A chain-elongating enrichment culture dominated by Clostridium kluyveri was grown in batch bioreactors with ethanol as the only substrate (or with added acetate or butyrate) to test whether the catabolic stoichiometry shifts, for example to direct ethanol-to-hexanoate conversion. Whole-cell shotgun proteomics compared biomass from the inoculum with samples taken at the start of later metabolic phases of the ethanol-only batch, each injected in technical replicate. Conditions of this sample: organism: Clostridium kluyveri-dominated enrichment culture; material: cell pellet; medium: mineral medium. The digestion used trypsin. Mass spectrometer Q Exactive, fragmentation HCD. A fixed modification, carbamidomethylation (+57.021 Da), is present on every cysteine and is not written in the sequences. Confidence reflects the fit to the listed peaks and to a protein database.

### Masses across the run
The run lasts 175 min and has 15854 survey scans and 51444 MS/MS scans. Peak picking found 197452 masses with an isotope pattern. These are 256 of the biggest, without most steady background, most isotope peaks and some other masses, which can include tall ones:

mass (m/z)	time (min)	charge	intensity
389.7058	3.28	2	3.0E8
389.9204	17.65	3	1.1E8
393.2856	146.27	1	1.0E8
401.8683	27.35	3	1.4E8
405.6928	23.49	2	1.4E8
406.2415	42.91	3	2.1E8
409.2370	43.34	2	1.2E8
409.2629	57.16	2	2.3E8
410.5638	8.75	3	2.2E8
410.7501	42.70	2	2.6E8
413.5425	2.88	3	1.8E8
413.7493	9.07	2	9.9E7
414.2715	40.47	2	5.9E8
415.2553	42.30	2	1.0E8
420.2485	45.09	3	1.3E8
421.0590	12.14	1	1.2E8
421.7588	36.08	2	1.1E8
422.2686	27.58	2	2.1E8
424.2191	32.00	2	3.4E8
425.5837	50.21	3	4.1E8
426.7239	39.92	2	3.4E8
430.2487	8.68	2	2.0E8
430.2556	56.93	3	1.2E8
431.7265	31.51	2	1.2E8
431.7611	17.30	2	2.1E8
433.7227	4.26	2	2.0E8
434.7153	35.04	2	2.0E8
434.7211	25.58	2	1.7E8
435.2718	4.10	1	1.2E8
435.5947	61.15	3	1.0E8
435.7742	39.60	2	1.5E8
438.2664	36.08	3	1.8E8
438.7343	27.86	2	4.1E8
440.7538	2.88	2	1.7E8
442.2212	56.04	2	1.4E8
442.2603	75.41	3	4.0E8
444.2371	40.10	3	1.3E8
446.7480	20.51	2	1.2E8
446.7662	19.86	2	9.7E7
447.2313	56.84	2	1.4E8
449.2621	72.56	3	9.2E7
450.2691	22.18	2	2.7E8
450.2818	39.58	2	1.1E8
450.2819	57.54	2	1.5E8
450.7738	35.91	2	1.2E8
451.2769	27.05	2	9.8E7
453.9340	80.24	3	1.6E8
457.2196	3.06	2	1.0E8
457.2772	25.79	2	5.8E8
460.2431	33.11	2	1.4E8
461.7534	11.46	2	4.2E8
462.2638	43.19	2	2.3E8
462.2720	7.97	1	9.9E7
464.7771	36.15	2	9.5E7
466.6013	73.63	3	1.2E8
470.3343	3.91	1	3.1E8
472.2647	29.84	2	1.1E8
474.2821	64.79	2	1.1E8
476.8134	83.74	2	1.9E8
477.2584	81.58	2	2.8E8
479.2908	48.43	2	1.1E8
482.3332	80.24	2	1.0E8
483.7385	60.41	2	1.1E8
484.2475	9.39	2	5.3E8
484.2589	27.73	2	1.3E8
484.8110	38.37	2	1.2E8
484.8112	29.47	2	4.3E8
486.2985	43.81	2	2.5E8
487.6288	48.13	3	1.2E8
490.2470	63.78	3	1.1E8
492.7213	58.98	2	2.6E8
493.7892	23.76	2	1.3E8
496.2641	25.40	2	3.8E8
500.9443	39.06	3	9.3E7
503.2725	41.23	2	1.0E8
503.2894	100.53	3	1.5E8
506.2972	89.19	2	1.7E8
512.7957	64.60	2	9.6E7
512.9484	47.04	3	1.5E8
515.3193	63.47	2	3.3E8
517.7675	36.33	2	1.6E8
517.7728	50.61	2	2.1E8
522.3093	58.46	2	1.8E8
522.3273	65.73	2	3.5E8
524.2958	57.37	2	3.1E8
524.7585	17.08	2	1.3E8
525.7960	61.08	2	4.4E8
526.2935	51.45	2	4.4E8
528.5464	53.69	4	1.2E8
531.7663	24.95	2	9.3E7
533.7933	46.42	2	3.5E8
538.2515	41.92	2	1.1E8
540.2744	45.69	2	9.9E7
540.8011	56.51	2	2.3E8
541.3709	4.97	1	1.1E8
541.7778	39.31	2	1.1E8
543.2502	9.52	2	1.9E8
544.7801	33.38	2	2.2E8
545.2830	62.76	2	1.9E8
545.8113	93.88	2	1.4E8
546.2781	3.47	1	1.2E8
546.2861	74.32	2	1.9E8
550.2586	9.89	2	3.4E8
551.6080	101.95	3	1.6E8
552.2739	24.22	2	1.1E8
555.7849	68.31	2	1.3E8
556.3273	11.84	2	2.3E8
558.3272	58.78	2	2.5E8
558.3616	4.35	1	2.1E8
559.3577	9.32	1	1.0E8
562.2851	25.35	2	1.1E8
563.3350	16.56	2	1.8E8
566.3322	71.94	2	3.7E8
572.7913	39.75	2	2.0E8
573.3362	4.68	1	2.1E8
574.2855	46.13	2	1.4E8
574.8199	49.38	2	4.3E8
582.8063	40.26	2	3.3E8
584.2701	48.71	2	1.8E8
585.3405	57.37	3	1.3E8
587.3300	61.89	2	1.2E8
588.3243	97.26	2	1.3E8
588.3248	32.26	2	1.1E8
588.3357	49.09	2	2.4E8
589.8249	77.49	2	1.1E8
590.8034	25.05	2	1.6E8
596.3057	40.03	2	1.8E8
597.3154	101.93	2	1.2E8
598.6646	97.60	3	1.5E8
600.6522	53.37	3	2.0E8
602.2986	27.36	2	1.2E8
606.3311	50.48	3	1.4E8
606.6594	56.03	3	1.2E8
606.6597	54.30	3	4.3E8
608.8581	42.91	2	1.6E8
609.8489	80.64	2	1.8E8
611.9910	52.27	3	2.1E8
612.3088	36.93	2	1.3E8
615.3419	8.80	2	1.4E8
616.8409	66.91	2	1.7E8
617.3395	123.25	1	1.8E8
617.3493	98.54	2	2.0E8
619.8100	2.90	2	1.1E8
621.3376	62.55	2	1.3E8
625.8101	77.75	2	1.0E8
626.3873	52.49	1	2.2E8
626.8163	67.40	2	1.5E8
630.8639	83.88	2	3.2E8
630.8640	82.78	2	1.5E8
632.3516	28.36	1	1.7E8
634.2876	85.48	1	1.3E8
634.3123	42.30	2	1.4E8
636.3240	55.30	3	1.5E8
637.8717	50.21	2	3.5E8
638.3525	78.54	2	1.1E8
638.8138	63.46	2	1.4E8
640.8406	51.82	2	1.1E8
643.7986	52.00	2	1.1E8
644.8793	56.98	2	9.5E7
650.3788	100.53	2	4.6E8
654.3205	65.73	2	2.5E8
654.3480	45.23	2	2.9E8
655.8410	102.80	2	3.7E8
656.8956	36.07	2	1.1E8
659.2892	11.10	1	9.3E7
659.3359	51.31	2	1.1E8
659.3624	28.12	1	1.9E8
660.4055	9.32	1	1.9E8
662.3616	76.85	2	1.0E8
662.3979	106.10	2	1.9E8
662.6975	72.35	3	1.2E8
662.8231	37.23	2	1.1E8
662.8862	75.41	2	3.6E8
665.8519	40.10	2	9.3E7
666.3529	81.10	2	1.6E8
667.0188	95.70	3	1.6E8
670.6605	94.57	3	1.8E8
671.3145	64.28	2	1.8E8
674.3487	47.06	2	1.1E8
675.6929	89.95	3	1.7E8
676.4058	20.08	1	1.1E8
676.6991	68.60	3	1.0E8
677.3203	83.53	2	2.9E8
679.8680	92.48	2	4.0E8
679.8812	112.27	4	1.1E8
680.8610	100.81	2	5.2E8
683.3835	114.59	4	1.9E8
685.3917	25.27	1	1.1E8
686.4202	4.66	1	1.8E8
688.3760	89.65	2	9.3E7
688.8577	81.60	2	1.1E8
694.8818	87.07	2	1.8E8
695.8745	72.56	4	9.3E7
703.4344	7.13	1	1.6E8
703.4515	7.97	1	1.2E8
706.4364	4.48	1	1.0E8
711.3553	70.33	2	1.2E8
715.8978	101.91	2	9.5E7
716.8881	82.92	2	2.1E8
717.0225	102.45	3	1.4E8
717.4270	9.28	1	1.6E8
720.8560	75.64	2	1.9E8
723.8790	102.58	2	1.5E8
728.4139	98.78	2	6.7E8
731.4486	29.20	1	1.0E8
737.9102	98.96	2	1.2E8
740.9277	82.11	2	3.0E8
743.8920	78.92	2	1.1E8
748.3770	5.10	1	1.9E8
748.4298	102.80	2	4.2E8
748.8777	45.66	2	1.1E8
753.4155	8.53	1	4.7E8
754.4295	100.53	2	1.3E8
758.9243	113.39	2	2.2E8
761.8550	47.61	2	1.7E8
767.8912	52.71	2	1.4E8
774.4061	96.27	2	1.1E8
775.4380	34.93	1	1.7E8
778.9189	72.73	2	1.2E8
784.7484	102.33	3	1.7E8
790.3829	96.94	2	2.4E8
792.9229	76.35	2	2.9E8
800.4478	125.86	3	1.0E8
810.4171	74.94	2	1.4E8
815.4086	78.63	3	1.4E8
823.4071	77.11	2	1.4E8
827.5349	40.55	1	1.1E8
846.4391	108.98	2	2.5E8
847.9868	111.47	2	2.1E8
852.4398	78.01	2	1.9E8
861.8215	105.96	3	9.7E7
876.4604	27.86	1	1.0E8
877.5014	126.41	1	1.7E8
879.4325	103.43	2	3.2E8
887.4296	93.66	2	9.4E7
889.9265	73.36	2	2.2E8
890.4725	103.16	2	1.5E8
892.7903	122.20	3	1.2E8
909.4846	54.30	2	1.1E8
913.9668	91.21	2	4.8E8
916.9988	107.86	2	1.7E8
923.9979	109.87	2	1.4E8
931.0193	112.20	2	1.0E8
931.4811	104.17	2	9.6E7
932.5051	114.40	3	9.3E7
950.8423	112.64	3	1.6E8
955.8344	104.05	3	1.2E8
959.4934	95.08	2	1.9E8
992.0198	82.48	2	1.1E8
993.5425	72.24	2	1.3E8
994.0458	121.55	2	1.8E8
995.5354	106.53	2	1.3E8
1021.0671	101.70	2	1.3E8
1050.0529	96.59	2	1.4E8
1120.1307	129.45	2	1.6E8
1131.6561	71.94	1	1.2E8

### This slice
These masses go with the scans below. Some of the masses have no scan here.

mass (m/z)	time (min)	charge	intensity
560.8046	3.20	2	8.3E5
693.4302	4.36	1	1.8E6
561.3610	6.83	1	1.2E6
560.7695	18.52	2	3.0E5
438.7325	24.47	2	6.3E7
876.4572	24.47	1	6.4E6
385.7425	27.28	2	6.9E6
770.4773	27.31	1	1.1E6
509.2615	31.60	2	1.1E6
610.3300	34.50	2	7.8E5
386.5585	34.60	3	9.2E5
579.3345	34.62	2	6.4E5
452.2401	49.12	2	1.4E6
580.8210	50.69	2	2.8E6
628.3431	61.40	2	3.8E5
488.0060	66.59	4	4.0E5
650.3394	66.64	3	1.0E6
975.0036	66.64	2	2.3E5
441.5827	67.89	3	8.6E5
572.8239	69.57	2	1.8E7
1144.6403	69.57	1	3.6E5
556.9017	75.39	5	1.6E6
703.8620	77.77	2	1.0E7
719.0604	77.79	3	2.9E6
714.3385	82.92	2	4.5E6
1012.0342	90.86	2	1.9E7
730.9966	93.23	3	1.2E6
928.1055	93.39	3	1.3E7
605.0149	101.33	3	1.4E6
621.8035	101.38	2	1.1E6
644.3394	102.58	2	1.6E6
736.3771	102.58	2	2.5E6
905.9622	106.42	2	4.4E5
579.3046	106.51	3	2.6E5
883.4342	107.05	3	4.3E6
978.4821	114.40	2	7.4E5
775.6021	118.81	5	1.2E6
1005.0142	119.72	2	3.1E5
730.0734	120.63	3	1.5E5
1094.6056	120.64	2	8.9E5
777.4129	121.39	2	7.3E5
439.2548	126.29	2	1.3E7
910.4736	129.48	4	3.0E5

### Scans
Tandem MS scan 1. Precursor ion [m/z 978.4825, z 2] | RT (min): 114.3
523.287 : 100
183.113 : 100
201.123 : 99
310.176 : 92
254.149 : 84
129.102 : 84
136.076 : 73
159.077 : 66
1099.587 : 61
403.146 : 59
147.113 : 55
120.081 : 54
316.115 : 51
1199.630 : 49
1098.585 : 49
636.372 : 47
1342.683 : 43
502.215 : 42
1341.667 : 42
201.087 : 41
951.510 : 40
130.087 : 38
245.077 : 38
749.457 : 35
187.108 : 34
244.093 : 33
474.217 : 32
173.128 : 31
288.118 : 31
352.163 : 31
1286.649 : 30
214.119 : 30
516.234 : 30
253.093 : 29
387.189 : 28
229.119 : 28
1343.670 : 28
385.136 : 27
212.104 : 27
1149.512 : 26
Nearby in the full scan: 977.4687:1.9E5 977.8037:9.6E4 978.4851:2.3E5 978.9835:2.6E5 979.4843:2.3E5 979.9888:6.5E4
ID: ISAEDVNEFSDLINVYK (confident)
Assigned peaks:
* 120.081 = imm. F
* 129.102 = y1-H2O
* 130.087 = y1-NH3
* 136.076 = imm. Y
* 147.113 = y1
* 159.077 = int SA
* 173.128 = a2
* 183.113 = b2-H2O
* 201.087 = int AE
* 201.123 = b2
* 214.119 = int VN
* 229.119 = int DL
* 244.093 = int NE
* 245.077 = int ED
* 254.149 = b3-H2O
* 288.118 = int SAE
* 310.176 = y2
* 316.115 = int AED
* 403.146 = int SAED
* 516.234 = b5
* 523.287 = y4
* 636.372 = y5
* 749.457 = y6
* 951.510 = y8
* 1098.585 = y9
* 1099.587 = y9 13C
* 1341.667 = y11

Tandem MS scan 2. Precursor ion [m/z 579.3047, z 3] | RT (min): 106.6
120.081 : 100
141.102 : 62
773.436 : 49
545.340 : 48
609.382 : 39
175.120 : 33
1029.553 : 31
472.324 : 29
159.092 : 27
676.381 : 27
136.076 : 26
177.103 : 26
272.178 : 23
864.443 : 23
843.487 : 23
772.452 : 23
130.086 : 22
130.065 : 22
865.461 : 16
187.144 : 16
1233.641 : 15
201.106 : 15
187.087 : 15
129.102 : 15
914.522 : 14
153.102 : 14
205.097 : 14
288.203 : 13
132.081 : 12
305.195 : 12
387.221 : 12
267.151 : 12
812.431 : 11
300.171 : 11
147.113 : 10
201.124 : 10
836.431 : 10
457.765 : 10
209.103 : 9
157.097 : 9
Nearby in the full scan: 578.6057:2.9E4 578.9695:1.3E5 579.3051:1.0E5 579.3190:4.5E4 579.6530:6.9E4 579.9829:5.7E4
ID: IWTTGFDAAYHAILR as its M+1 isotope (confident)
Assigned peaks:
* 120.081 = imm. F
* 136.076 = imm. Y
* 159.092 = imm. W
* 175.120 = y1
* 177.103 = int GF-CO
* 205.097 = int GF
* 209.103 = int HA
* 272.178 = a2
* 288.203 = y2
* 300.171 = b2
* 305.195 = y5++
* 457.765 = y8++
* 472.324 = y4
* 609.382 = y5
* 772.452 = y6
* 843.487 = y7
* 914.522 = y8
* 1029.553 = y9
* 1233.641 = y11

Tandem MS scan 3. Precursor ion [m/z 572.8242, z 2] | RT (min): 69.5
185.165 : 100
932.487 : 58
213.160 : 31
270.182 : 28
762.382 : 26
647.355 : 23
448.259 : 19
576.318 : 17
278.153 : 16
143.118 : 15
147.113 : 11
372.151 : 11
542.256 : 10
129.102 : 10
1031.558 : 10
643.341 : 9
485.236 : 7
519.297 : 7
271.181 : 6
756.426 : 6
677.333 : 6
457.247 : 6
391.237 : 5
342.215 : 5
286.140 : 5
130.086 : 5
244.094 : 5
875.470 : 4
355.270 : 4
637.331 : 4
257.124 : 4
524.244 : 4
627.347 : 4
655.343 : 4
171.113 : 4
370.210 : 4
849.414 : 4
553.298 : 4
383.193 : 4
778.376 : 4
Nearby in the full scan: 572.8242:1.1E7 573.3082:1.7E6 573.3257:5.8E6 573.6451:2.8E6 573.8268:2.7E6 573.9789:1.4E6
ID: IVGIDAGAGIMK (confident)
Assigned peaks:
* 129.102 = y1-H2O
* 130.086 = y1-NH3
* 143.118 = int GI-CO
* 147.113 = y1
* 171.113 = int GI
* 185.165 = a2
* 213.160 = b2
* 244.094 = int DAG
* 257.124 = int AGAG
* 270.182 = b3
* 278.153 = y2
* 286.140 = int GID
* 391.237 = y3
* 448.259 = y4
* 519.297 = y5
* 576.318 = y6
* 647.355 = y7
* 762.382 = y8
* 875.470 = y9
* 932.487 = y10
* 1031.558 = y11

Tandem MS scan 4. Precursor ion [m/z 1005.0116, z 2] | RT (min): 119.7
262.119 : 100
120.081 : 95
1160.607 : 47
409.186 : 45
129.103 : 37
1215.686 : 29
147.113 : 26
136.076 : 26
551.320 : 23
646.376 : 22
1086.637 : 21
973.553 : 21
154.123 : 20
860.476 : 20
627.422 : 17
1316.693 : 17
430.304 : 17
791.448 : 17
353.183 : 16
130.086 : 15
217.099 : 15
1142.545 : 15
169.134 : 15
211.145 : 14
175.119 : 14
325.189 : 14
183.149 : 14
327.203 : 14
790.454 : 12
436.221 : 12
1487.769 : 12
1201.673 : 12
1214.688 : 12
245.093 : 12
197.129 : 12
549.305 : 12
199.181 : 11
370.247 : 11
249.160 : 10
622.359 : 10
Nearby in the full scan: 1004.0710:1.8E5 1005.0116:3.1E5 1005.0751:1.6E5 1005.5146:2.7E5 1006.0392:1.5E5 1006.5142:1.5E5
ID: FNFLGNN[+0.9840]DIIVDSEGILK (fairly confident)
Assigned peaks:
* 120.081 = imm. F
* 129.103 = y1-H2O
* 130.086 = y1-NH3
* 147.113 = y1
* 245.093 = b2-NH3
* 262.119 = b2
* 409.186 = b3
* 430.304 = y4
* 646.376 = y6
* 860.476 = y8
* 973.553 = y9
* 1086.637 = y10
* 1201.673 = y11
* 1316.693 = y12
* 1487.769 = y14

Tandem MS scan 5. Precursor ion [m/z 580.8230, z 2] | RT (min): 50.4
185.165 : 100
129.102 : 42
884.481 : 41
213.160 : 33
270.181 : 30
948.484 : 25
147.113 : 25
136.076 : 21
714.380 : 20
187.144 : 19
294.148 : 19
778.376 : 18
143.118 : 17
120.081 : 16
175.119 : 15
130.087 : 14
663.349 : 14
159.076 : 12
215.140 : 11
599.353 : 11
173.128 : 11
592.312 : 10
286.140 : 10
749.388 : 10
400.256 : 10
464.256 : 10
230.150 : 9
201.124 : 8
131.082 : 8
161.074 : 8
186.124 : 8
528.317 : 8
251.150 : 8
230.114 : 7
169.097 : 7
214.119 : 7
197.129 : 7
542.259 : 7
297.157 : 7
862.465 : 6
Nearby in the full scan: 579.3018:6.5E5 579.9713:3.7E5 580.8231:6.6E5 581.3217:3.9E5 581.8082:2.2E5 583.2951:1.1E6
Relative to scan 3, this peptide measures about 16.00 Da heavier. Recurring here: that scan's b2, b3 and y1. Moved by the same mass: scan 3's y2 to 294.148, y4 to 464.256, y6 to 592.312, y7 to 663.349, y8 to 778.376.
ID: IVGIDAGAGIM[+15.9949]K (confident)
Assigned peaks:
* 129.102 = y1-H2O
* 130.087 = y1-NH3
* 147.113 = y1
* 185.165 = a2
* 213.160 = b2
* 230.150 = y2-CH4SO
* 270.181 = b3
* 286.140 = int GID
* 294.148 = y2
* 400.256 = y4-CH4SO
* 464.256 = y4
* 528.317 = y6-CH4SO
* 592.312 = y6
* 599.353 = y7-CH4SO
* 663.349 = y7
* 714.380 = y8-CH4SO
* 778.376 = y8
* 884.481 = y10-CH4SO
* 948.484 = y10

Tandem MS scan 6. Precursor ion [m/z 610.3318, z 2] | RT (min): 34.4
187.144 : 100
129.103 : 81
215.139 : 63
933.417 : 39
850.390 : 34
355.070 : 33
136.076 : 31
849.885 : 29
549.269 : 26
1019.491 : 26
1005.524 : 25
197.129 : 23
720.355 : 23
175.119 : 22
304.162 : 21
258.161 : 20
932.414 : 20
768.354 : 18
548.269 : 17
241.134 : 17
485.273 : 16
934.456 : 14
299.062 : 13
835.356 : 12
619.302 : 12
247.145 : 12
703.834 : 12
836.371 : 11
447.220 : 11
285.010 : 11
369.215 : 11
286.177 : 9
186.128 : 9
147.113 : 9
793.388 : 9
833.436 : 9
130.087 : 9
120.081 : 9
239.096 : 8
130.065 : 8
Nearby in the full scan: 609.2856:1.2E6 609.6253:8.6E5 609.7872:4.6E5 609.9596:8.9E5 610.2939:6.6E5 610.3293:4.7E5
ID: TLATLTATGQDK (confident)
Assigned peaks:
* 129.103 = y1-H2O
* 130.087 = y1-NH3
* 147.113 = y1
* 187.144 = a2
* 197.129 = b2-H2O
* 215.139 = b2
* 286.177 = b3
* 369.215 = b4-H2O
* 447.220 = y4
* 548.269 = y5
* 619.302 = y6
* 720.355 = y7
* 833.436 = y8
* 1005.524 = y10

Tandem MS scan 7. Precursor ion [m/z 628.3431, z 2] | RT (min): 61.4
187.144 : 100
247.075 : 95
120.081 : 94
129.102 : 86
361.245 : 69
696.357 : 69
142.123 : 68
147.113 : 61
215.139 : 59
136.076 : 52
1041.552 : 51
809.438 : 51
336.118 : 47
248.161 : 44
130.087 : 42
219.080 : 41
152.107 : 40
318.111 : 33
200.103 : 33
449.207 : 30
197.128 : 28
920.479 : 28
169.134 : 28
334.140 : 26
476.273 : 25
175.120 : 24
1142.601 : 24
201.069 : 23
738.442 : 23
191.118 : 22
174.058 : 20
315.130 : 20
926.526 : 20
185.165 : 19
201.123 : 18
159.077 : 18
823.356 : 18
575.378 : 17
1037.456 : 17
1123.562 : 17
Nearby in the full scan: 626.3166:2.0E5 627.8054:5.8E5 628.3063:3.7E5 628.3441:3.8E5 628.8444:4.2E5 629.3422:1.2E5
ID: LTDSTYTITIK (confident)
Assigned peaks:
* 129.102 = y1-H2O
* 130.087 = y1-NH3
* 136.076 = imm. Y
* 147.113 = y1
* 187.144 = a2
* 197.128 = b2-H2O
* 215.139 = b2
* 361.245 = y3
* 575.378 = y5
* 738.442 = y6
* 926.526 = y8
* 1041.552 = y9
* 1142.601 = y10

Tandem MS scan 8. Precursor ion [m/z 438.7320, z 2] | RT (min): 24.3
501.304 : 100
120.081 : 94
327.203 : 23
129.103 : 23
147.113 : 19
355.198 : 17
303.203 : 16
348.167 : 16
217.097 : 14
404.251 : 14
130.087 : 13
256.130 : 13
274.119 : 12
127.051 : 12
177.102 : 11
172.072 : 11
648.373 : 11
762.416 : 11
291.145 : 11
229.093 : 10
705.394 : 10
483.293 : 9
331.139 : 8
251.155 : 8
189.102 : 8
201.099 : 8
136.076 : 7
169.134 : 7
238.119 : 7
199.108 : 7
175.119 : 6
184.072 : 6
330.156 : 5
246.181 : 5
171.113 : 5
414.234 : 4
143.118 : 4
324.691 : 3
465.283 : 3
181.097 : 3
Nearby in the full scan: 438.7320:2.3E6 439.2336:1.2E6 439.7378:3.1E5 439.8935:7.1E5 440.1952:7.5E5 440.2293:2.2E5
ID: GGGGFPTGVK (confident)
Assigned peaks:
* 120.081 = imm. F
* 129.103 = y1-H2O
* 130.087 = y1-NH3
* 147.113 = y1
* 171.113 = int PT-CO
* 172.072 = b3
* 181.097 = int PT-H2O
* 199.108 = int PT
* 201.099 = a4
* 229.093 = b4
* 238.119 = int PTG-H2O
* 246.181 = y2
* 251.155 = y5++
* 256.130 = int PTG
* 303.203 = y3
* 324.691 = y6++
* 355.198 = int PTGV
* 404.251 = y4
* 483.293 = y5-H2O
* 501.304 = y5
* 648.373 = y6
* 705.394 = y7
* 762.416 = y8

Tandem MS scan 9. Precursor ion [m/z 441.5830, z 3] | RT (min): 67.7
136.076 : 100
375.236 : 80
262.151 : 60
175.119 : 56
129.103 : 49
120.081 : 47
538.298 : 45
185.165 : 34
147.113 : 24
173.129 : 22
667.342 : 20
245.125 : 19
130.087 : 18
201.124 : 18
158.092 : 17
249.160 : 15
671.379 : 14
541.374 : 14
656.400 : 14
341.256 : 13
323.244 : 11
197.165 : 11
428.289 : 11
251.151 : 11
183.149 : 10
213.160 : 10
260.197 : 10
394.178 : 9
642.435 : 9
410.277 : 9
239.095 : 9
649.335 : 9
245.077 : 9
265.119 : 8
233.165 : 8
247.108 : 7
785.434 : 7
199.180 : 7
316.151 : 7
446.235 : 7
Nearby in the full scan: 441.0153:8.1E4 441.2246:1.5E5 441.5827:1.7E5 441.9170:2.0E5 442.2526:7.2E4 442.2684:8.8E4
ID: KLVSLDEYISR (confident)
Assigned peaks:
* 136.076 = imm. Y
* 158.092 = y1-NH3
* 173.129 = int SL-CO
* 175.119 = y1
* 185.165 = int LV-CO
* 201.124 = int SL
* 213.160 = int LV
* 245.077 = int DE
* 245.125 = y2-NH3
* 262.151 = y2
* 316.151 = int SLD
* 323.244 = b3-H2O
* 341.256 = b3
* 375.236 = y3
* 410.277 = b4-H2O
* 428.289 = b4
* 538.298 = y4
* 541.374 = b5
* 649.335 = y5-H2O
* 656.400 = b6
* 667.342 = y5
* 785.434 = b7

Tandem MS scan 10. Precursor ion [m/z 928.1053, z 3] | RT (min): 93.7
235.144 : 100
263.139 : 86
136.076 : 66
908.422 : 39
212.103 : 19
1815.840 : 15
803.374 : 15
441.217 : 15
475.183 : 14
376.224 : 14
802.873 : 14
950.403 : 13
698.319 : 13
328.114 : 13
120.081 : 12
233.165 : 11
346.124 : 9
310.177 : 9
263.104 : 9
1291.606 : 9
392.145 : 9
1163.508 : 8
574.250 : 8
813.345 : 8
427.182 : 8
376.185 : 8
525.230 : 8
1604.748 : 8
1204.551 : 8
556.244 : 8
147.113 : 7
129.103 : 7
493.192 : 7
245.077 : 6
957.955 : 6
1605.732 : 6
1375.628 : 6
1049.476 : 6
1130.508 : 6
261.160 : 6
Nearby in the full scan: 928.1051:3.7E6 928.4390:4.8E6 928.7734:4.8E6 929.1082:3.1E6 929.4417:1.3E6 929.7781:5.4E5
ID: LFDFQSNVDNISHM[+15.9949]YAHRDKSNK (tentative)
Assigned peaks:
* 120.081 = imm. F
* 129.103 = y1-H2O
* 136.076 = imm. Y
* 147.113 = y1
* 233.165 = a2
* 261.160 = b2
* 376.185 = b3
* 1049.476 = b9-NH3
* 1130.508 = y19++
* 1163.508 = b10-NH3

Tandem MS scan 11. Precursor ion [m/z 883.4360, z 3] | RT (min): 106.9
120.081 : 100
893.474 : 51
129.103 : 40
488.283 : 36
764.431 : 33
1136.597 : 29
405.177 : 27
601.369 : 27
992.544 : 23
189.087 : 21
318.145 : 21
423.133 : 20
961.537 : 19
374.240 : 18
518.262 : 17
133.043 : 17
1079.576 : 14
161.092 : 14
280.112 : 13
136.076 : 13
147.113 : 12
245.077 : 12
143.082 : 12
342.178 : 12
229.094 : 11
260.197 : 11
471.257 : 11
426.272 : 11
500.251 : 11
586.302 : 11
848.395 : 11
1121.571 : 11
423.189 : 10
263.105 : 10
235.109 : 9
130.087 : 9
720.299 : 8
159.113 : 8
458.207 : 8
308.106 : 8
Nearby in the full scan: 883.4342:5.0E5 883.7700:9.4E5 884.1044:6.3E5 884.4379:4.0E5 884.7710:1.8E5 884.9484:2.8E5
ID: STFSIKPTVCFDEGSVEYLNNLK (confident)
Assigned peaks:
* 120.081 = imm. F
* 129.103 = y1-H2O
* 130.087 = y1-NH3
* 133.043 = imm. C(cam)
* 136.076 = imm. Y
* 147.113 = y1
* 161.092 = a2
* 189.087 = b2
* 229.094 = int NN
* 235.109 = int FS
* 245.077 = int DE
* 260.197 = y2
* 263.105 = int FD
* 280.112 = int CF-CO
* 308.106 = int CF
* 318.145 = b3-H2O
* 342.178 = int LNN
* 374.240 = y3
* 405.177 = b4-H2O
* 423.133 = int CFD
* 423.189 = b4
* 426.272 = int SIKP
* 458.207 = int PTVC
* 471.257 = y4-NH3
* 488.283 = y4
* 518.262 = b5-H2O
* 601.369 = y5
* 720.299 = int PTVCFD
* 764.431 = y6
* 893.474 = y7
* 961.537 = b9
* 992.544 = y8
* 1079.576 = y9
* 1121.571 = b10
* 1136.597 = y10

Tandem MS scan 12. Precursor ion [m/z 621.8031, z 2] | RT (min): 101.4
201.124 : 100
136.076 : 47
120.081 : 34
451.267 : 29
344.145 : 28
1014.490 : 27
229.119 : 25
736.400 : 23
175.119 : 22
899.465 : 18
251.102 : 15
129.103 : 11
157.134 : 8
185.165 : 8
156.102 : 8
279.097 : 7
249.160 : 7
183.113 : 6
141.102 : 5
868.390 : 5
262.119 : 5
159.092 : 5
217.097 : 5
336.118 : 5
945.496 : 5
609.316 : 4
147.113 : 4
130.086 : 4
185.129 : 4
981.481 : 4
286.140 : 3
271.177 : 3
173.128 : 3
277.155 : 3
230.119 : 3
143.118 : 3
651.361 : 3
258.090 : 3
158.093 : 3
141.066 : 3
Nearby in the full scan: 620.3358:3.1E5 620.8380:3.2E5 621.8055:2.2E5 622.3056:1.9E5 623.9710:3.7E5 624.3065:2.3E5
ID: DIDYLGDYLR (confident)
Assigned peaks:
* 136.076 = imm. Y
* 158.093 = y1-NH3
* 175.119 = y1
* 201.124 = a2
* 229.119 = b2
* 249.160 = int YL-CO
* 251.102 = int DY-CO
* 271.177 = y2-NH3
* 277.155 = int YL
* 279.097 = int DY
* 286.140 = int LGD
* 336.118 = int GDY
* 344.145 = b3
* 451.267 = y3
* 736.400 = y6
* 899.465 = y7
* 1014.490 = y8

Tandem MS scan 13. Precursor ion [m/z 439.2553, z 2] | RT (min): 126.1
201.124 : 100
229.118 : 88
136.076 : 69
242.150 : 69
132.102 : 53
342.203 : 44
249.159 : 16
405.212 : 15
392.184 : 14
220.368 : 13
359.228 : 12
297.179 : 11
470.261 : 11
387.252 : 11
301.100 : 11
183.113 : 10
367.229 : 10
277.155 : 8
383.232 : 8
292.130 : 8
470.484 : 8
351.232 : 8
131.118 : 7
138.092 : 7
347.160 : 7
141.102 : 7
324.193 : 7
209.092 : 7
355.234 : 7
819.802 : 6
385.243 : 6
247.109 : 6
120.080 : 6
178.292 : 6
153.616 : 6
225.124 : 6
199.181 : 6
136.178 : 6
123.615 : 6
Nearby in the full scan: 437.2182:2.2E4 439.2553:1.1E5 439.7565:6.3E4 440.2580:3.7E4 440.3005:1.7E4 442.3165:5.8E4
ID: DLLQYLL (leaning)
Assigned peaks:
* 132.102 = y1
* 136.076 = imm. Y
* 201.124 = a2
* 229.118 = b2
* 242.150 = int LQ
* 249.159 = int YL-CO
* 277.155 = int YL
* 292.130 = int QY
* 324.193 = b3-H2O
* 342.203 = b3
* 355.234 = int LLQ
* 405.212 = int LQY
* 470.261 = b4

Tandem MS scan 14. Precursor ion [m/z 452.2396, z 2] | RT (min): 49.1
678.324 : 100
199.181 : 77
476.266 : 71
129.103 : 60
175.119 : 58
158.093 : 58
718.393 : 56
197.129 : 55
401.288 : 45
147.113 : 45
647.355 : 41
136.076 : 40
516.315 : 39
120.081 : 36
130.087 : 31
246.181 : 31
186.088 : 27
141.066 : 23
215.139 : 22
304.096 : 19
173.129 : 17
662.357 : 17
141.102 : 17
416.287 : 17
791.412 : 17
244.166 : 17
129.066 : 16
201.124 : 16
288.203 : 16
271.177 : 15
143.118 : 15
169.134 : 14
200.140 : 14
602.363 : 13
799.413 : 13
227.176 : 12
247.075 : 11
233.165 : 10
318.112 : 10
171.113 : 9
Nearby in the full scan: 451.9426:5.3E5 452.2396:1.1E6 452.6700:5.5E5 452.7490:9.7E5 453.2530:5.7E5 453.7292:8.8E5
ID: NAAMDILR (confident)
Assigned peaks:
* 158.093 = a2
* 175.119 = y1
* 186.088 = b2
* 271.177 = y2-NH3
* 288.203 = y2
* 318.112 = int AMD
* 401.288 = y3
* 516.315 = y4
* 647.355 = y5
* 718.393 = y6

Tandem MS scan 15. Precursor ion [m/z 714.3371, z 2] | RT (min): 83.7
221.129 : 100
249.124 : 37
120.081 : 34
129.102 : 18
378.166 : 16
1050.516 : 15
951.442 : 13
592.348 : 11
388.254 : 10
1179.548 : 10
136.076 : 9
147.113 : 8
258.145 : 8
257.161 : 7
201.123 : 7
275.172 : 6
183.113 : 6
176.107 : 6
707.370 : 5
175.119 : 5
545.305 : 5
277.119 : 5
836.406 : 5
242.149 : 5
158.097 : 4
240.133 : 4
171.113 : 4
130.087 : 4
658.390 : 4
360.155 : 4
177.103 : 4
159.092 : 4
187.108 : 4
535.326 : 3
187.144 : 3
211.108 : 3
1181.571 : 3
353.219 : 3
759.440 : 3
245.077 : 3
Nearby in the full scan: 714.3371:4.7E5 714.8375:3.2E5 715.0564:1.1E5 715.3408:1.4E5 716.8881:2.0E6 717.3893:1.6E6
ID: TFEVDEDGFLQK (confident)
Assigned peaks:
* 120.081 = imm. F
* 129.102 = y1-H2O
* 130.087 = y1-NH3
* 147.113 = y1
* 221.129 = a2
* 242.149 = int LQ
* 245.077 = int DE
* 249.124 = b2
* 257.161 = y2-H2O
* 258.145 = y2-NH3
* 275.172 = y2
* 277.119 = int FE
* 360.155 = b3-H2O
* 378.166 = b3
* 388.254 = y3
* 535.326 = y4
* 592.348 = y5
* 707.370 = y6
* 836.406 = y7
* 951.442 = y8
* 1050.516 = y9
* 1179.548 = y10

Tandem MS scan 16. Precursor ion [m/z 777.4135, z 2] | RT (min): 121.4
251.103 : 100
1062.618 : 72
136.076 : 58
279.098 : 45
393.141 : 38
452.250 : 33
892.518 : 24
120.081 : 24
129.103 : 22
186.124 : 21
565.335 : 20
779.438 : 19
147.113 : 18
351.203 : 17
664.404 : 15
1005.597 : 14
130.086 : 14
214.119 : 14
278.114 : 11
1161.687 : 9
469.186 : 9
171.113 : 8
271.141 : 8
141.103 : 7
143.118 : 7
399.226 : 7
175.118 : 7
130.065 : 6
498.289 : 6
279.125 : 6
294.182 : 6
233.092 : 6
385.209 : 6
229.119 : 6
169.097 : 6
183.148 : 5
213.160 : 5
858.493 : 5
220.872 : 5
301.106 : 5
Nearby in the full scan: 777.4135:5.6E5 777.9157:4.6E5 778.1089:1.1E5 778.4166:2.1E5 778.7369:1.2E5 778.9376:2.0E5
ID: DYNVGLIDVLTGFK (confident)
Assigned peaks:
* 120.081 = imm. F
* 129.103 = y1-H2O
* 130.086 = y1-NH3
* 136.076 = imm. Y
* 143.118 = int GL-CO
* 147.113 = y1
* 171.113 = int GL
* 186.124 = int NV-CO
* 213.160 = int VL
* 214.119 = int NV
* 229.119 = int ID
* 251.103 = a2
* 271.141 = int NVG
* 278.114 = int YN
* 279.098 = b2
* 294.182 = y2
* 351.203 = y3
* 393.141 = b3
* 399.226 = int GLID
* 452.250 = y4
* 565.335 = y5
* 664.404 = y6
* 779.438 = y7
* 892.518 = y8
* 1005.597 = y9
* 1062.618 = y10
* 1161.687 = y11

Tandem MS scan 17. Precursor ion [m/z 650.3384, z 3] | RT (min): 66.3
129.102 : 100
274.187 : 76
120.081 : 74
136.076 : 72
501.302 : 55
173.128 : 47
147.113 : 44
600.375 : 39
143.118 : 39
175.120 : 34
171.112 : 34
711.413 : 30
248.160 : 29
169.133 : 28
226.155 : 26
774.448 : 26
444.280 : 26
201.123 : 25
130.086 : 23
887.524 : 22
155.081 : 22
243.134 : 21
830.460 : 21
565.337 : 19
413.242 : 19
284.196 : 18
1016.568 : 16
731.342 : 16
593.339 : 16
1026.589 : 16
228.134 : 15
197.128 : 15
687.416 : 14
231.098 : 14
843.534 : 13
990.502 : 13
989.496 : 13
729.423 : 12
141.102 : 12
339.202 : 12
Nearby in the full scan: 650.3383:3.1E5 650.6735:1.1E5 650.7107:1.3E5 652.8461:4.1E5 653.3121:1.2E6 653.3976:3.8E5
ID: DKLHVFYSETEVGPVTK (confident)
Assigned peaks:
* 120.081 = imm. F
* 129.102 = y1-H2O
* 130.086 = y1-NH3
* 136.076 = imm. Y
* 147.113 = y1
* 248.160 = y2
* 339.202 = b3-H2O
* 444.280 = y4
* 501.302 = y5
* 593.339 = b5
* 600.375 = y6
* 830.460 = y8
* 990.502 = b8

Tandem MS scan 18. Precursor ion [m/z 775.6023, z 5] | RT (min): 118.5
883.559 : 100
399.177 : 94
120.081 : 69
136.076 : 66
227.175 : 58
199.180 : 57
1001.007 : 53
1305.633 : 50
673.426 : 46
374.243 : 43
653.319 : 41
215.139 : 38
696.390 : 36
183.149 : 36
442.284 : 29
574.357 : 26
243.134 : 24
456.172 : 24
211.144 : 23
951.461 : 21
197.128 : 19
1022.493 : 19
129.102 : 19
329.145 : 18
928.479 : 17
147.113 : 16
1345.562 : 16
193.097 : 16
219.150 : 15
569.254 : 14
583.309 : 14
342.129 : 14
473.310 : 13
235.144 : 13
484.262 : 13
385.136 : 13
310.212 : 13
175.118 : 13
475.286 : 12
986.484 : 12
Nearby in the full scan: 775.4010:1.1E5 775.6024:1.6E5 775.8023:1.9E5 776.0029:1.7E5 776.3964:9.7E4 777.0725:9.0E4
ID: ILFVPDENLAGYVAEQIPDKEIIPWAGHCITHAR as its M+1 isotope (fairly confident)
Assigned peaks:
* 120.081 = imm. F
* 136.076 = imm. Y
* 175.118 = y1
* 183.149 = int IP-CO
* 197.128 = int VP
* 199.180 = a2
* 211.144 = int IP
* 215.139 = int IT
* 227.175 = b2
* 243.134 = int EI
* 329.145 = int AEQ
* 342.129 = int PDE
* 374.243 = b3
* 456.172 = int PDEN
* 473.310 = b4
* 484.262 = y4
* 569.254 = int PDENL
* 583.309 = int PDKEI
* 653.319 = y11++
* 696.390 = int PDKEII
* 928.479 = b8
* 951.461 = y8
* 1001.007 = y17++
* 1022.493 = y9
* 1305.633 = y11

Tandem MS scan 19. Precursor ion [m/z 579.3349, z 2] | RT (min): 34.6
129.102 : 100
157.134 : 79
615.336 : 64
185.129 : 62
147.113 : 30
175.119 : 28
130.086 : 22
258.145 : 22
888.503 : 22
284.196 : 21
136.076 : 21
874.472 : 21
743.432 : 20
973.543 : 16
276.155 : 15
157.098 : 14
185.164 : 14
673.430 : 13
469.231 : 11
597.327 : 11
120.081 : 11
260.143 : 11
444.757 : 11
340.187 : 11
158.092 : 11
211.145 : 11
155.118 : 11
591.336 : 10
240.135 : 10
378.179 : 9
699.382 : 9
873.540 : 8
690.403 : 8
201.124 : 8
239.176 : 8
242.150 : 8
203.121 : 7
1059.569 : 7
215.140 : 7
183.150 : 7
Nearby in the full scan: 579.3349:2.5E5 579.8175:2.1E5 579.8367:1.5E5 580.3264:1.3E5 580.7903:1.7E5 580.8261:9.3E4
ID: ALVMKPLEEK (confident)
Assigned peaks:
* 129.102 = y1-H2O
* 130.086 = y1-NH3
* 147.113 = y1
* 157.134 = a2
* 183.150 = int PL-CO
* 185.129 = b2
* 211.145 = int PL
* 258.145 = y2-H2O
* 260.143 = int MK
* 276.155 = y2
* 284.196 = b3
* 340.187 = int PLE
* 469.231 = int PLEE
* 597.327 = y5-H2O
* 615.336 = y5
* 743.432 = y6
* 874.472 = y7
* 973.543 = y8

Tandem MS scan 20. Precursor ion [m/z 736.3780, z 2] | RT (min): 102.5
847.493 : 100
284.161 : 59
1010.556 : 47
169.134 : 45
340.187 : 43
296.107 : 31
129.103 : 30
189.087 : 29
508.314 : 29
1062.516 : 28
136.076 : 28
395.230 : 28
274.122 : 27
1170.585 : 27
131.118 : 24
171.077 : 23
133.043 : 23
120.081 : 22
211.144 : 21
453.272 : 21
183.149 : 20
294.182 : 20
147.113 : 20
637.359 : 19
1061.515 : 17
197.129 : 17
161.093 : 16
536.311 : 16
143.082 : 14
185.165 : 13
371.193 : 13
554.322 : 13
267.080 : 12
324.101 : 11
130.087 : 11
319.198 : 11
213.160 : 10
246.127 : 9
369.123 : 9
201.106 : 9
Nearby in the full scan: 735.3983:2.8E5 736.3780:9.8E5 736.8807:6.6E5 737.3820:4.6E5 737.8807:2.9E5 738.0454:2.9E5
ID: STLCYPLELTFK (confident)
Assigned peaks:
* 120.081 = imm. F
* 129.103 = y1-H2O
* 130.087 = y1-NH3
* 133.043 = imm. C(cam)
* 136.076 = imm. Y
* 147.113 = y1
* 161.093 = a2
* 171.077 = b2-H2O
* 183.149 = int PL-CO
* 189.087 = b2
* 211.144 = int PL
* 246.127 = int LC-CO
* 274.122 = int LC
* 284.161 = b3-H2O
* 294.182 = y2
* 296.107 = int CY-CO
* 324.101 = int CY
* 340.187 = int PLE
* 395.230 = y3
* 453.272 = int PLEL
* 508.314 = y4
* 554.322 = int PLELT
* 637.359 = y5
* 847.493 = y7
* 1010.556 = y8
* 1170.585 = y9

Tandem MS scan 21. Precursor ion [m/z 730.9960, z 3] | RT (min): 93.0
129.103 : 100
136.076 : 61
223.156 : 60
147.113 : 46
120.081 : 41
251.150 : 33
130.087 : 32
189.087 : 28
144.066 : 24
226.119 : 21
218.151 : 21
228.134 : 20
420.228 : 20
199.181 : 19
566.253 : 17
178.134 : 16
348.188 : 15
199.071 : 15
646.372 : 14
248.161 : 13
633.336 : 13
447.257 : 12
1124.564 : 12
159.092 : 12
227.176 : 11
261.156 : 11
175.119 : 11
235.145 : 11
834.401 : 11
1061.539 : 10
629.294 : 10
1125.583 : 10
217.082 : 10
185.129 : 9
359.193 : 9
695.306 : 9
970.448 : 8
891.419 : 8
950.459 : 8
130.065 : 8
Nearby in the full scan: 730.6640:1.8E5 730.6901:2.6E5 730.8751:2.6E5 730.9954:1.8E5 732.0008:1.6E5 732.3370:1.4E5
ID: DTTDYEHLQHMWWVSNK as its M+1 isotope (fairly confident)
Assigned peaks:
* 129.103 = y1-H2O
* 130.087 = y1-NH3
* 136.076 = imm. Y
* 147.113 = y1
* 159.092 = imm. W
* 189.087 = a2
* 199.071 = b2-H2O
* 217.082 = b2
* 261.156 = y2
* 348.188 = y3
* 447.257 = y4
* 633.336 = y5
* 950.459 = y7

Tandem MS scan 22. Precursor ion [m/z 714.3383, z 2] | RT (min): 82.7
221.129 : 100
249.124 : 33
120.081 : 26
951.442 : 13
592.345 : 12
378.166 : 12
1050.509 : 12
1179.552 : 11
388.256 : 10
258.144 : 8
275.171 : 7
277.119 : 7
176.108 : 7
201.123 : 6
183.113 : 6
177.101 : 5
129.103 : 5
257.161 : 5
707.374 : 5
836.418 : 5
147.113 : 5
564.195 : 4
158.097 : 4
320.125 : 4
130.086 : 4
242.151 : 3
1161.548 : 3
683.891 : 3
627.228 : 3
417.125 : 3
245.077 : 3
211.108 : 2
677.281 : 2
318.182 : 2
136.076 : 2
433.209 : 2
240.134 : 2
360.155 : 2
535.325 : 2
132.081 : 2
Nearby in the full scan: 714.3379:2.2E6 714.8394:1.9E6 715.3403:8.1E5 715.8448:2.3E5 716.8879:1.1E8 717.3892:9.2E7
Same precursor as scan 15. Recurring here: scan 15's y3, y4, y5, y6, y7, y8, y9 and y10.
ID: TFEVDEDGFLQK (confident)
Assigned peaks:
* 120.081 = imm. F
* 129.103 = y1-H2O
* 130.086 = y1-NH3
* 147.113 = y1
* 221.129 = a2
* 242.151 = int LQ
* 245.077 = int DE
* 249.124 = b2
* 257.161 = y2-H2O
* 258.144 = y2-NH3
* 275.171 = y2
* 277.119 = int FE
* 318.182 = int GFL
* 320.125 = int DGF
* 360.155 = b3-H2O
* 378.166 = b3
* 388.256 = y3
* 417.125 = int DEDG
* 433.209 = int DGFL
* 535.325 = y4
* 592.345 = y5
* 707.374 = y6
* 836.418 = y7
* 951.442 = y8
* 1050.509 = y9
* 1161.548 = y10-H2O
* 1179.552 = y10

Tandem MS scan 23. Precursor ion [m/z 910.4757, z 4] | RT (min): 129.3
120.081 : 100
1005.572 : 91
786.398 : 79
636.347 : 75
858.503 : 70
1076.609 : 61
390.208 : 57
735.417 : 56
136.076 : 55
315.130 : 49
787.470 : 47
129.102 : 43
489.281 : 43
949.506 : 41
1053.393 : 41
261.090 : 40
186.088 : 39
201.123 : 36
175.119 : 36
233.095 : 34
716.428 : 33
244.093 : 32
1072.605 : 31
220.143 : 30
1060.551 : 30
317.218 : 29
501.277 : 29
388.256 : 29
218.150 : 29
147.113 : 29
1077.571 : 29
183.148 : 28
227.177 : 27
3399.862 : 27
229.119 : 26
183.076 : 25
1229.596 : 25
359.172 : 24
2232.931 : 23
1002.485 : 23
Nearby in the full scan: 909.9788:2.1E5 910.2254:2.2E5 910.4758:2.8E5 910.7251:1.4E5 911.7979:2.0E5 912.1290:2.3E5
ID: EM[+15.9949]LPVYNKPVVQYVVEEAQASGLQDVVFVTNR as its M+1 isotope (doubtful); alternatively EMLP[+15.9949]VYNKPVVQYVVEEAQASGLQDVVFVTNR as its M+1 isotope (doubtful); alternatively EMLPVYNKP[+15.9949]VVQYVVEEAQASGLQDVVFVTNR as its M+1 isotope (doubtful)
Assigned peaks, assuming the first:
* 120.081 = imm. F
* 136.076 = imm. Y
* 175.119 = y1
* 390.208 = y3
* 489.281 = y4
* 636.347 = y5
* 735.417 = y6
* 949.506 = y8
* 1060.551 = y9-NH3
* 1077.571 = y9

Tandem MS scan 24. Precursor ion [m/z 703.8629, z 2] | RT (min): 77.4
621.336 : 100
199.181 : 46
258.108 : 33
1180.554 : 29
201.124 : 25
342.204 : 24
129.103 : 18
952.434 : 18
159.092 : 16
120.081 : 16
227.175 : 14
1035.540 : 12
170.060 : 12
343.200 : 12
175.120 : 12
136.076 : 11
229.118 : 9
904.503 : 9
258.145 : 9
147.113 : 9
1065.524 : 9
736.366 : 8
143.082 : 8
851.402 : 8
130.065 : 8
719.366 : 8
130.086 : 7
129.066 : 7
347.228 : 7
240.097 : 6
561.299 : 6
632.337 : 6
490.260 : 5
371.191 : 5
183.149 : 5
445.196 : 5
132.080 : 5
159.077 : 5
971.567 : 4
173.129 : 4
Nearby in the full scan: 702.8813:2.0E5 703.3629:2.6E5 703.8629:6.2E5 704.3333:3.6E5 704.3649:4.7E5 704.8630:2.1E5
ID: IIDLTDDPSVYR (confident)
Assigned peaks:
* 136.076 = imm. Y
* 175.120 = y1
* 199.181 = a2
* 201.124 = int ID-CO
* 227.175 = b2
* 229.118 = int ID
* 342.204 = b3
* 445.196 = int DLTD
* 621.336 = y5
* 736.366 = y6
* 851.402 = y7
* 952.434 = y8
* 1065.524 = y9
* 1180.554 = y10
Apparently also in the isolation window: WGLTREEQDEFSAASQQK/3 at m/z 704.00, with y1 147.113, y4 490.260, y5 561.299, y6 632.337, y7 719.366

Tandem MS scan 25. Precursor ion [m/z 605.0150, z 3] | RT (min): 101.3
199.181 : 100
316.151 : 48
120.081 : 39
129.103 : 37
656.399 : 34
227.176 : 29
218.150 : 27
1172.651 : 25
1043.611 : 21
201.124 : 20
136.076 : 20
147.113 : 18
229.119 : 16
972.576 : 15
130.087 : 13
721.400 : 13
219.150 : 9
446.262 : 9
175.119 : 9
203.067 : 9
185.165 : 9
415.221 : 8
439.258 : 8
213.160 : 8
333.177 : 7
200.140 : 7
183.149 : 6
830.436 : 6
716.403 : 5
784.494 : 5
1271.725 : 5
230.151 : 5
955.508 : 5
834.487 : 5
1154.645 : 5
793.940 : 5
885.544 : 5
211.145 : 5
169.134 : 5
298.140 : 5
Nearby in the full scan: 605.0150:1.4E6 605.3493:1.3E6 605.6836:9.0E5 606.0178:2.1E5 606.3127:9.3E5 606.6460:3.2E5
ID: LLSDLVEASTKPILDAK (confident)
Assigned peaks:
* 129.103 = y1-H2O
* 130.087 = y1-NH3
* 147.113 = y1
* 183.149 = int PI-CO
* 185.165 = int LV-CO
* 199.181 = a2
* 200.140 = y2-H2O
* 201.124 = y2-NH3
* 203.067 = int SD
* 211.145 = int PI
* 213.160 = int LV
* 218.150 = y2
* 227.176 = b2
* 229.119 = int DL
* 230.151 = int TK
* 316.151 = y3-NH3
* 333.177 = y3
* 415.221 = int SDLV
* 439.258 = int PILD
* 446.262 = y4
* 656.399 = y6
* 784.494 = y7
* 793.940 = y15++
* 885.544 = y8
* 972.576 = y9
* 1043.611 = y10
* 1154.645 = y11-H2O
* 1172.651 = y11
* 1271.725 = y12

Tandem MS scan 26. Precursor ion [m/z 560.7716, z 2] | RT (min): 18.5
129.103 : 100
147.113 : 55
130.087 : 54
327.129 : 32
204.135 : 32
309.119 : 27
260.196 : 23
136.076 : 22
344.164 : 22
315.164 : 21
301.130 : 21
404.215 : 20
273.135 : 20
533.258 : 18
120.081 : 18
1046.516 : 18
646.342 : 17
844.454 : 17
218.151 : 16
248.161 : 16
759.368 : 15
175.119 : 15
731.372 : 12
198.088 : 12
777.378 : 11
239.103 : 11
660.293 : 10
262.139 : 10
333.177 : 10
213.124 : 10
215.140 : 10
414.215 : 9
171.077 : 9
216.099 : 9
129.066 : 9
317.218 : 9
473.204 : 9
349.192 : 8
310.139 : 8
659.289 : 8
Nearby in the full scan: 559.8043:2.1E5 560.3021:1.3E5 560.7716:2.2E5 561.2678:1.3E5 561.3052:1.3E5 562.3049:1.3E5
ID: QSQMLEAEGK (confident)
Assigned peaks:
* 129.103 = y1-H2O
* 130.087 = y1-NH3
* 147.113 = y1
* 198.088 = b2-H2O
* 204.135 = y2
* 216.099 = b2
* 315.164 = y3-H2O
* 327.129 = b3-NH3
* 333.177 = y3
* 404.215 = y4
* 533.258 = y5
* 646.342 = y6
* 759.368 = y7-H2O
* 777.378 = y7

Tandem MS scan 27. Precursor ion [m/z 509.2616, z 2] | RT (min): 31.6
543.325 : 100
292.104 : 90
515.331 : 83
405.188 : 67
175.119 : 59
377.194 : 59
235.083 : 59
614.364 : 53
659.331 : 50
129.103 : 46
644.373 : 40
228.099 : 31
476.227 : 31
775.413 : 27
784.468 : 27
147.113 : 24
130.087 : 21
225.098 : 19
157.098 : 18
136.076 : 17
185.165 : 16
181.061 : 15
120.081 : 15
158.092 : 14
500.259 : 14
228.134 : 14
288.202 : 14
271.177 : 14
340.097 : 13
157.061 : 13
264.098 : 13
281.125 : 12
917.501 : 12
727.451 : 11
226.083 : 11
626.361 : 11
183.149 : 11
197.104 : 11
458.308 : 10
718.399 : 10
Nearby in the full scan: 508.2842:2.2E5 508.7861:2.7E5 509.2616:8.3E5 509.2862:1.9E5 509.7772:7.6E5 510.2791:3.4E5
ID: QNMEGGIIR (confident)
Assigned peaks:
* 158.092 = y1-NH3
* 175.119 = y1
* 225.098 = b2-H2O
* 226.083 = b2-NH3
* 228.134 = int GGI
* 271.177 = y2-NH3
* 288.202 = y2
* 458.308 = y4
* 500.259 = precursor-H2O++
* 515.331 = y5
* 626.361 = y6-H2O
* 644.373 = y6
* 775.413 = y7

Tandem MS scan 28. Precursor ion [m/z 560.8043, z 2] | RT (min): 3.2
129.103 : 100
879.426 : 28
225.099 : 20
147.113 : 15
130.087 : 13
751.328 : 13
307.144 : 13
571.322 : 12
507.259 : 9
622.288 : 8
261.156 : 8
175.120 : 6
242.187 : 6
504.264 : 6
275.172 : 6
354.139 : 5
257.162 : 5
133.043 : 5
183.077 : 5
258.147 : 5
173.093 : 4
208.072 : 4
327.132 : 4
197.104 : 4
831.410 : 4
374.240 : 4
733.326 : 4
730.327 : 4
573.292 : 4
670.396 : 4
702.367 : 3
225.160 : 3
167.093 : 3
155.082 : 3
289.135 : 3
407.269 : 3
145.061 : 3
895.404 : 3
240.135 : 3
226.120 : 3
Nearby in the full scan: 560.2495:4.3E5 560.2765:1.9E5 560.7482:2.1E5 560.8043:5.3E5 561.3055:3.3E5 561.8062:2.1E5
ID: LKKEDSLCK (confident)
Assigned peaks:
* 129.103 = y1-H2O
* 130.087 = y1-NH3
* 133.043 = imm. C(cam)
* 147.113 = y1
* 225.160 = b2-NH3
* 242.187 = b2
* 289.135 = y2-H2O
* 307.144 = y2
* 504.264 = y8++
* 507.259 = y4
* 622.288 = y5
* 733.326 = y6-H2O
* 751.328 = y6
* 879.426 = y7

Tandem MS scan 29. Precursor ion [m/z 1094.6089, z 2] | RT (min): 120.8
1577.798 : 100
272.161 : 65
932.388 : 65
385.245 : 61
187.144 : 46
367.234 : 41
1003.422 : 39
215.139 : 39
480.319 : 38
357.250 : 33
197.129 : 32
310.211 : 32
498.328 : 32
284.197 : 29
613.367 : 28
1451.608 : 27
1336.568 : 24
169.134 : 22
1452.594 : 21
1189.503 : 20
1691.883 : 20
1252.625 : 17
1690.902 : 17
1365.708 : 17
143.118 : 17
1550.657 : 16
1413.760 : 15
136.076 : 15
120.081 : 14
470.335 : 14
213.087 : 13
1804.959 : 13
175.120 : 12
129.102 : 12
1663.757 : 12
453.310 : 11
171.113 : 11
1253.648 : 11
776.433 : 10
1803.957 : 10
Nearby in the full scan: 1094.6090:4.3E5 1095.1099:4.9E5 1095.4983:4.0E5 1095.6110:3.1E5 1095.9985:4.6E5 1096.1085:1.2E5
ID: TIGIIIPDISNQFYPEIVR (confident)
Assigned peaks:
* 120.081 = imm. F
* 136.076 = imm. Y
* 143.118 = int IG-CO
* 171.113 = int IG
* 175.120 = y1
* 187.144 = a2
* 197.129 = b2-H2O
* 213.087 = int PD
* 215.139 = b2
* 272.161 = b3
* 284.197 = int IGI
* 357.250 = a4
* 367.234 = b4-H2O
* 385.245 = b4
* 470.335 = a5
* 480.319 = b5-H2O
* 498.328 = b5
* 613.367 = y5
* 776.433 = y6
* 1252.625 = y10
* 1365.708 = y11
* 1577.798 = y13
* 1690.902 = y14
* 1803.957 = y15
* 1804.959 = y15 13C

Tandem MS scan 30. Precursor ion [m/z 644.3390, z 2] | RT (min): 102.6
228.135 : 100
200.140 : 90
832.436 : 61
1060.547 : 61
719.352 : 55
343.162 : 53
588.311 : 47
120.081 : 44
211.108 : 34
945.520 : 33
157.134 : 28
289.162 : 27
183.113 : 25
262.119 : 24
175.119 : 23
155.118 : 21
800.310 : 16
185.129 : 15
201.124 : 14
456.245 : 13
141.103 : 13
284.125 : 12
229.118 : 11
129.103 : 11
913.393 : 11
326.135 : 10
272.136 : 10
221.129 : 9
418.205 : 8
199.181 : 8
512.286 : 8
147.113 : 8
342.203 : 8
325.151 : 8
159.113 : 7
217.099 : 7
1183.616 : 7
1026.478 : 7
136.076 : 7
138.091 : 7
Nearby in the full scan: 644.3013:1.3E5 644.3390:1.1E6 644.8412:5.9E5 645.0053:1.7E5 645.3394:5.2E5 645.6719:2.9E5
ID: NLDILMGLENR (confident)
Assigned peaks:
* 175.119 = y1
* 200.140 = a2
* 201.124 = int LD-CO
* 211.108 = b2-NH3
* 228.135 = b2
* 229.118 = int LD
* 272.136 = y2-NH3
* 289.162 = y2
* 325.151 = b3-H2O
* 326.135 = b3-NH3
* 342.203 = int LDI
* 343.162 = b3
* 418.205 = y3
* 456.245 = b4
* 588.311 = y5
* 719.352 = y6
* 832.436 = y7
* 945.520 = y8
* 1060.547 = y9

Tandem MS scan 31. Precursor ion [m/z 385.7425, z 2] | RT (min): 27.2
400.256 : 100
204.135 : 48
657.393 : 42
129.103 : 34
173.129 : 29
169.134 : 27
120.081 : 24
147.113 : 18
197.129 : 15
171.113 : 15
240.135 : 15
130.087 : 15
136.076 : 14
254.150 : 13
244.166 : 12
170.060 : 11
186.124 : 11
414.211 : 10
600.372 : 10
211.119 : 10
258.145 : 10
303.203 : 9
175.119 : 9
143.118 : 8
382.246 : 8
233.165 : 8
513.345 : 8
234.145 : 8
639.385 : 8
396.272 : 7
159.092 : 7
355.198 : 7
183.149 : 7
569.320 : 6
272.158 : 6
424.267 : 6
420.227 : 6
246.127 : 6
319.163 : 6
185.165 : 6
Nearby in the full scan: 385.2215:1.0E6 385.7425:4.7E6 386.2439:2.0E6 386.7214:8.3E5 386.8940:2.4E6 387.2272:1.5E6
ID: IGSLPVGK (confident)
Assigned peaks:
* 129.103 = y1-H2O
* 130.087 = y1-NH3
* 143.118 = a2
* 147.113 = y1
* 169.134 = int PV-CO
* 171.113 = b2
* 186.124 = y2-H2O
* 197.129 = int PV
* 204.135 = y2
* 240.135 = b3-H2O
* 254.150 = int PVG
* 258.145 = b3
* 303.203 = y3
* 355.198 = int GSLP
* 382.246 = y4-H2O
* 400.256 = y4
* 513.345 = y5
* 600.372 = y6
* 639.385 = y7-H2O
* 657.393 = y7

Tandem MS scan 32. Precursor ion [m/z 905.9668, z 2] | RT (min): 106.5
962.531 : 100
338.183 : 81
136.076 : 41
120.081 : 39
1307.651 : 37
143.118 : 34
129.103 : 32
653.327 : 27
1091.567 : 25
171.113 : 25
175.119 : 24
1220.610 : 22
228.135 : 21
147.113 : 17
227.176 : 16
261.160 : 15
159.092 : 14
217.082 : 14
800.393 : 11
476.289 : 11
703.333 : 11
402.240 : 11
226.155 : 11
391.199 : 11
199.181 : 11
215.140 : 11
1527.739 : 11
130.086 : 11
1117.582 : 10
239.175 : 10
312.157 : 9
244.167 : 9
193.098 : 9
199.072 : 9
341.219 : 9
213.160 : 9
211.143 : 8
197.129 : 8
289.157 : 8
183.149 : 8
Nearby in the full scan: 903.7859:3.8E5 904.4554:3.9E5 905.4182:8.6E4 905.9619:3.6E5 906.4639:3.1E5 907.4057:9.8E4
ID: GILGYSEEPLVSIDYR (confident)
Assigned peaks:
* 136.076 = imm. Y
* 143.118 = a2
* 171.113 = b2
* 175.119 = y1
* 183.149 = int PL-CO
* 199.072 = int SE-H2O
* 199.181 = int IL-CO
* 211.143 = int PL
* 213.160 = int LV
* 217.082 = int SE
* 227.176 = int IL
* 338.183 = y2
* 341.219 = b4
* 653.327 = y5
* 962.531 = y8
* 1091.567 = y9
* 1220.610 = y10
* 1307.651 = y11
* 1527.739 = y13

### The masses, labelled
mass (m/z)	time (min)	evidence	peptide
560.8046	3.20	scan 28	LKKEDSLCK
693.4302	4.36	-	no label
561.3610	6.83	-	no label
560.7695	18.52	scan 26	QSQMLEAEGK
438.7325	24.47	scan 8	GGGGFPTGVK
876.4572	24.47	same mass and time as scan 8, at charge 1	GGGGFPTGVK
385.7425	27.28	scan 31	IGSLPVGK
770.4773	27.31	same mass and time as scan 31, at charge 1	IGSLPVGK
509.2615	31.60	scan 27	QNMEGGIIR
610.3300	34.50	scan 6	TLATLTATGQDK
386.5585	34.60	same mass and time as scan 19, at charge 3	ALVMKPLEEK
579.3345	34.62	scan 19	ALVMKPLEEK
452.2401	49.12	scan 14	NAAMDILR
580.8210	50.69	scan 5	IVGIDAGAGIM[+15.9949]K
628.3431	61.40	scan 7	LTDSTYTITIK
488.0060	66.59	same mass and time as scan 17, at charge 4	DKLHVFYSETEVGPVTK
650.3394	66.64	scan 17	DKLHVFYSETEVGPVTK
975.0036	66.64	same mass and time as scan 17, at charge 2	DKLHVFYSETEVGPVTK
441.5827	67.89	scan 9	KLVSLDEYISR
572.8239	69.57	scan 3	IVGIDAGAGIMK
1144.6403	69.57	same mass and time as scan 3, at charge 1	IVGIDAGAGIMK
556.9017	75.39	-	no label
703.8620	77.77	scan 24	IIDLTDDPSVYR
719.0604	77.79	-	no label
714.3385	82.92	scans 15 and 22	TFEVDEDGFLQK
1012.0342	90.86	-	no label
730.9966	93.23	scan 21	DTTDYEHLQHMWWVSNK as its M+1 isotope
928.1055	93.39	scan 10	LFDFQSNVDNISHM[+15.9949]YAHRDKSNK (only a guess)
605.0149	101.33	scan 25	LLSDLVEASTKPILDAK
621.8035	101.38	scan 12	DIDYLGDYLR
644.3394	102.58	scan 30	NLDILMGLENR
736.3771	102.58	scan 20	STLCYPLELTFK
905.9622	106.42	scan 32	GILGYSEEPLVSIDYR
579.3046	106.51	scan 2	IWTTGFDAAYHAILR as its M+1 isotope
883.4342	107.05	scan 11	STFSIKPTVCFDEGSVEYLNNLK
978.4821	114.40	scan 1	ISAEDVNEFSDLINVYK
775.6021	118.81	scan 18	ILFVPDENLAGYVAEQIPDKEIIPWAGHCITHAR as its M+1 isotope
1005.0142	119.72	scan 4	FNFLGNN[+0.9840]DIIVDSEGILK
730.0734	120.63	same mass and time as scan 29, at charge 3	TIGIIIPDISNQFYPEIVR
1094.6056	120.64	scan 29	TIGIIIPDISNQFYPEIVR
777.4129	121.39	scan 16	DYNVGLIDVLTGFK
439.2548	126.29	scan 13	DLLQYLL (uncertain)
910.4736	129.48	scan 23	EM[+15.9949]LPVYNKPVVQYVVEEAQASGLQDVVFVTNR as its M+1 isotope (only a guess)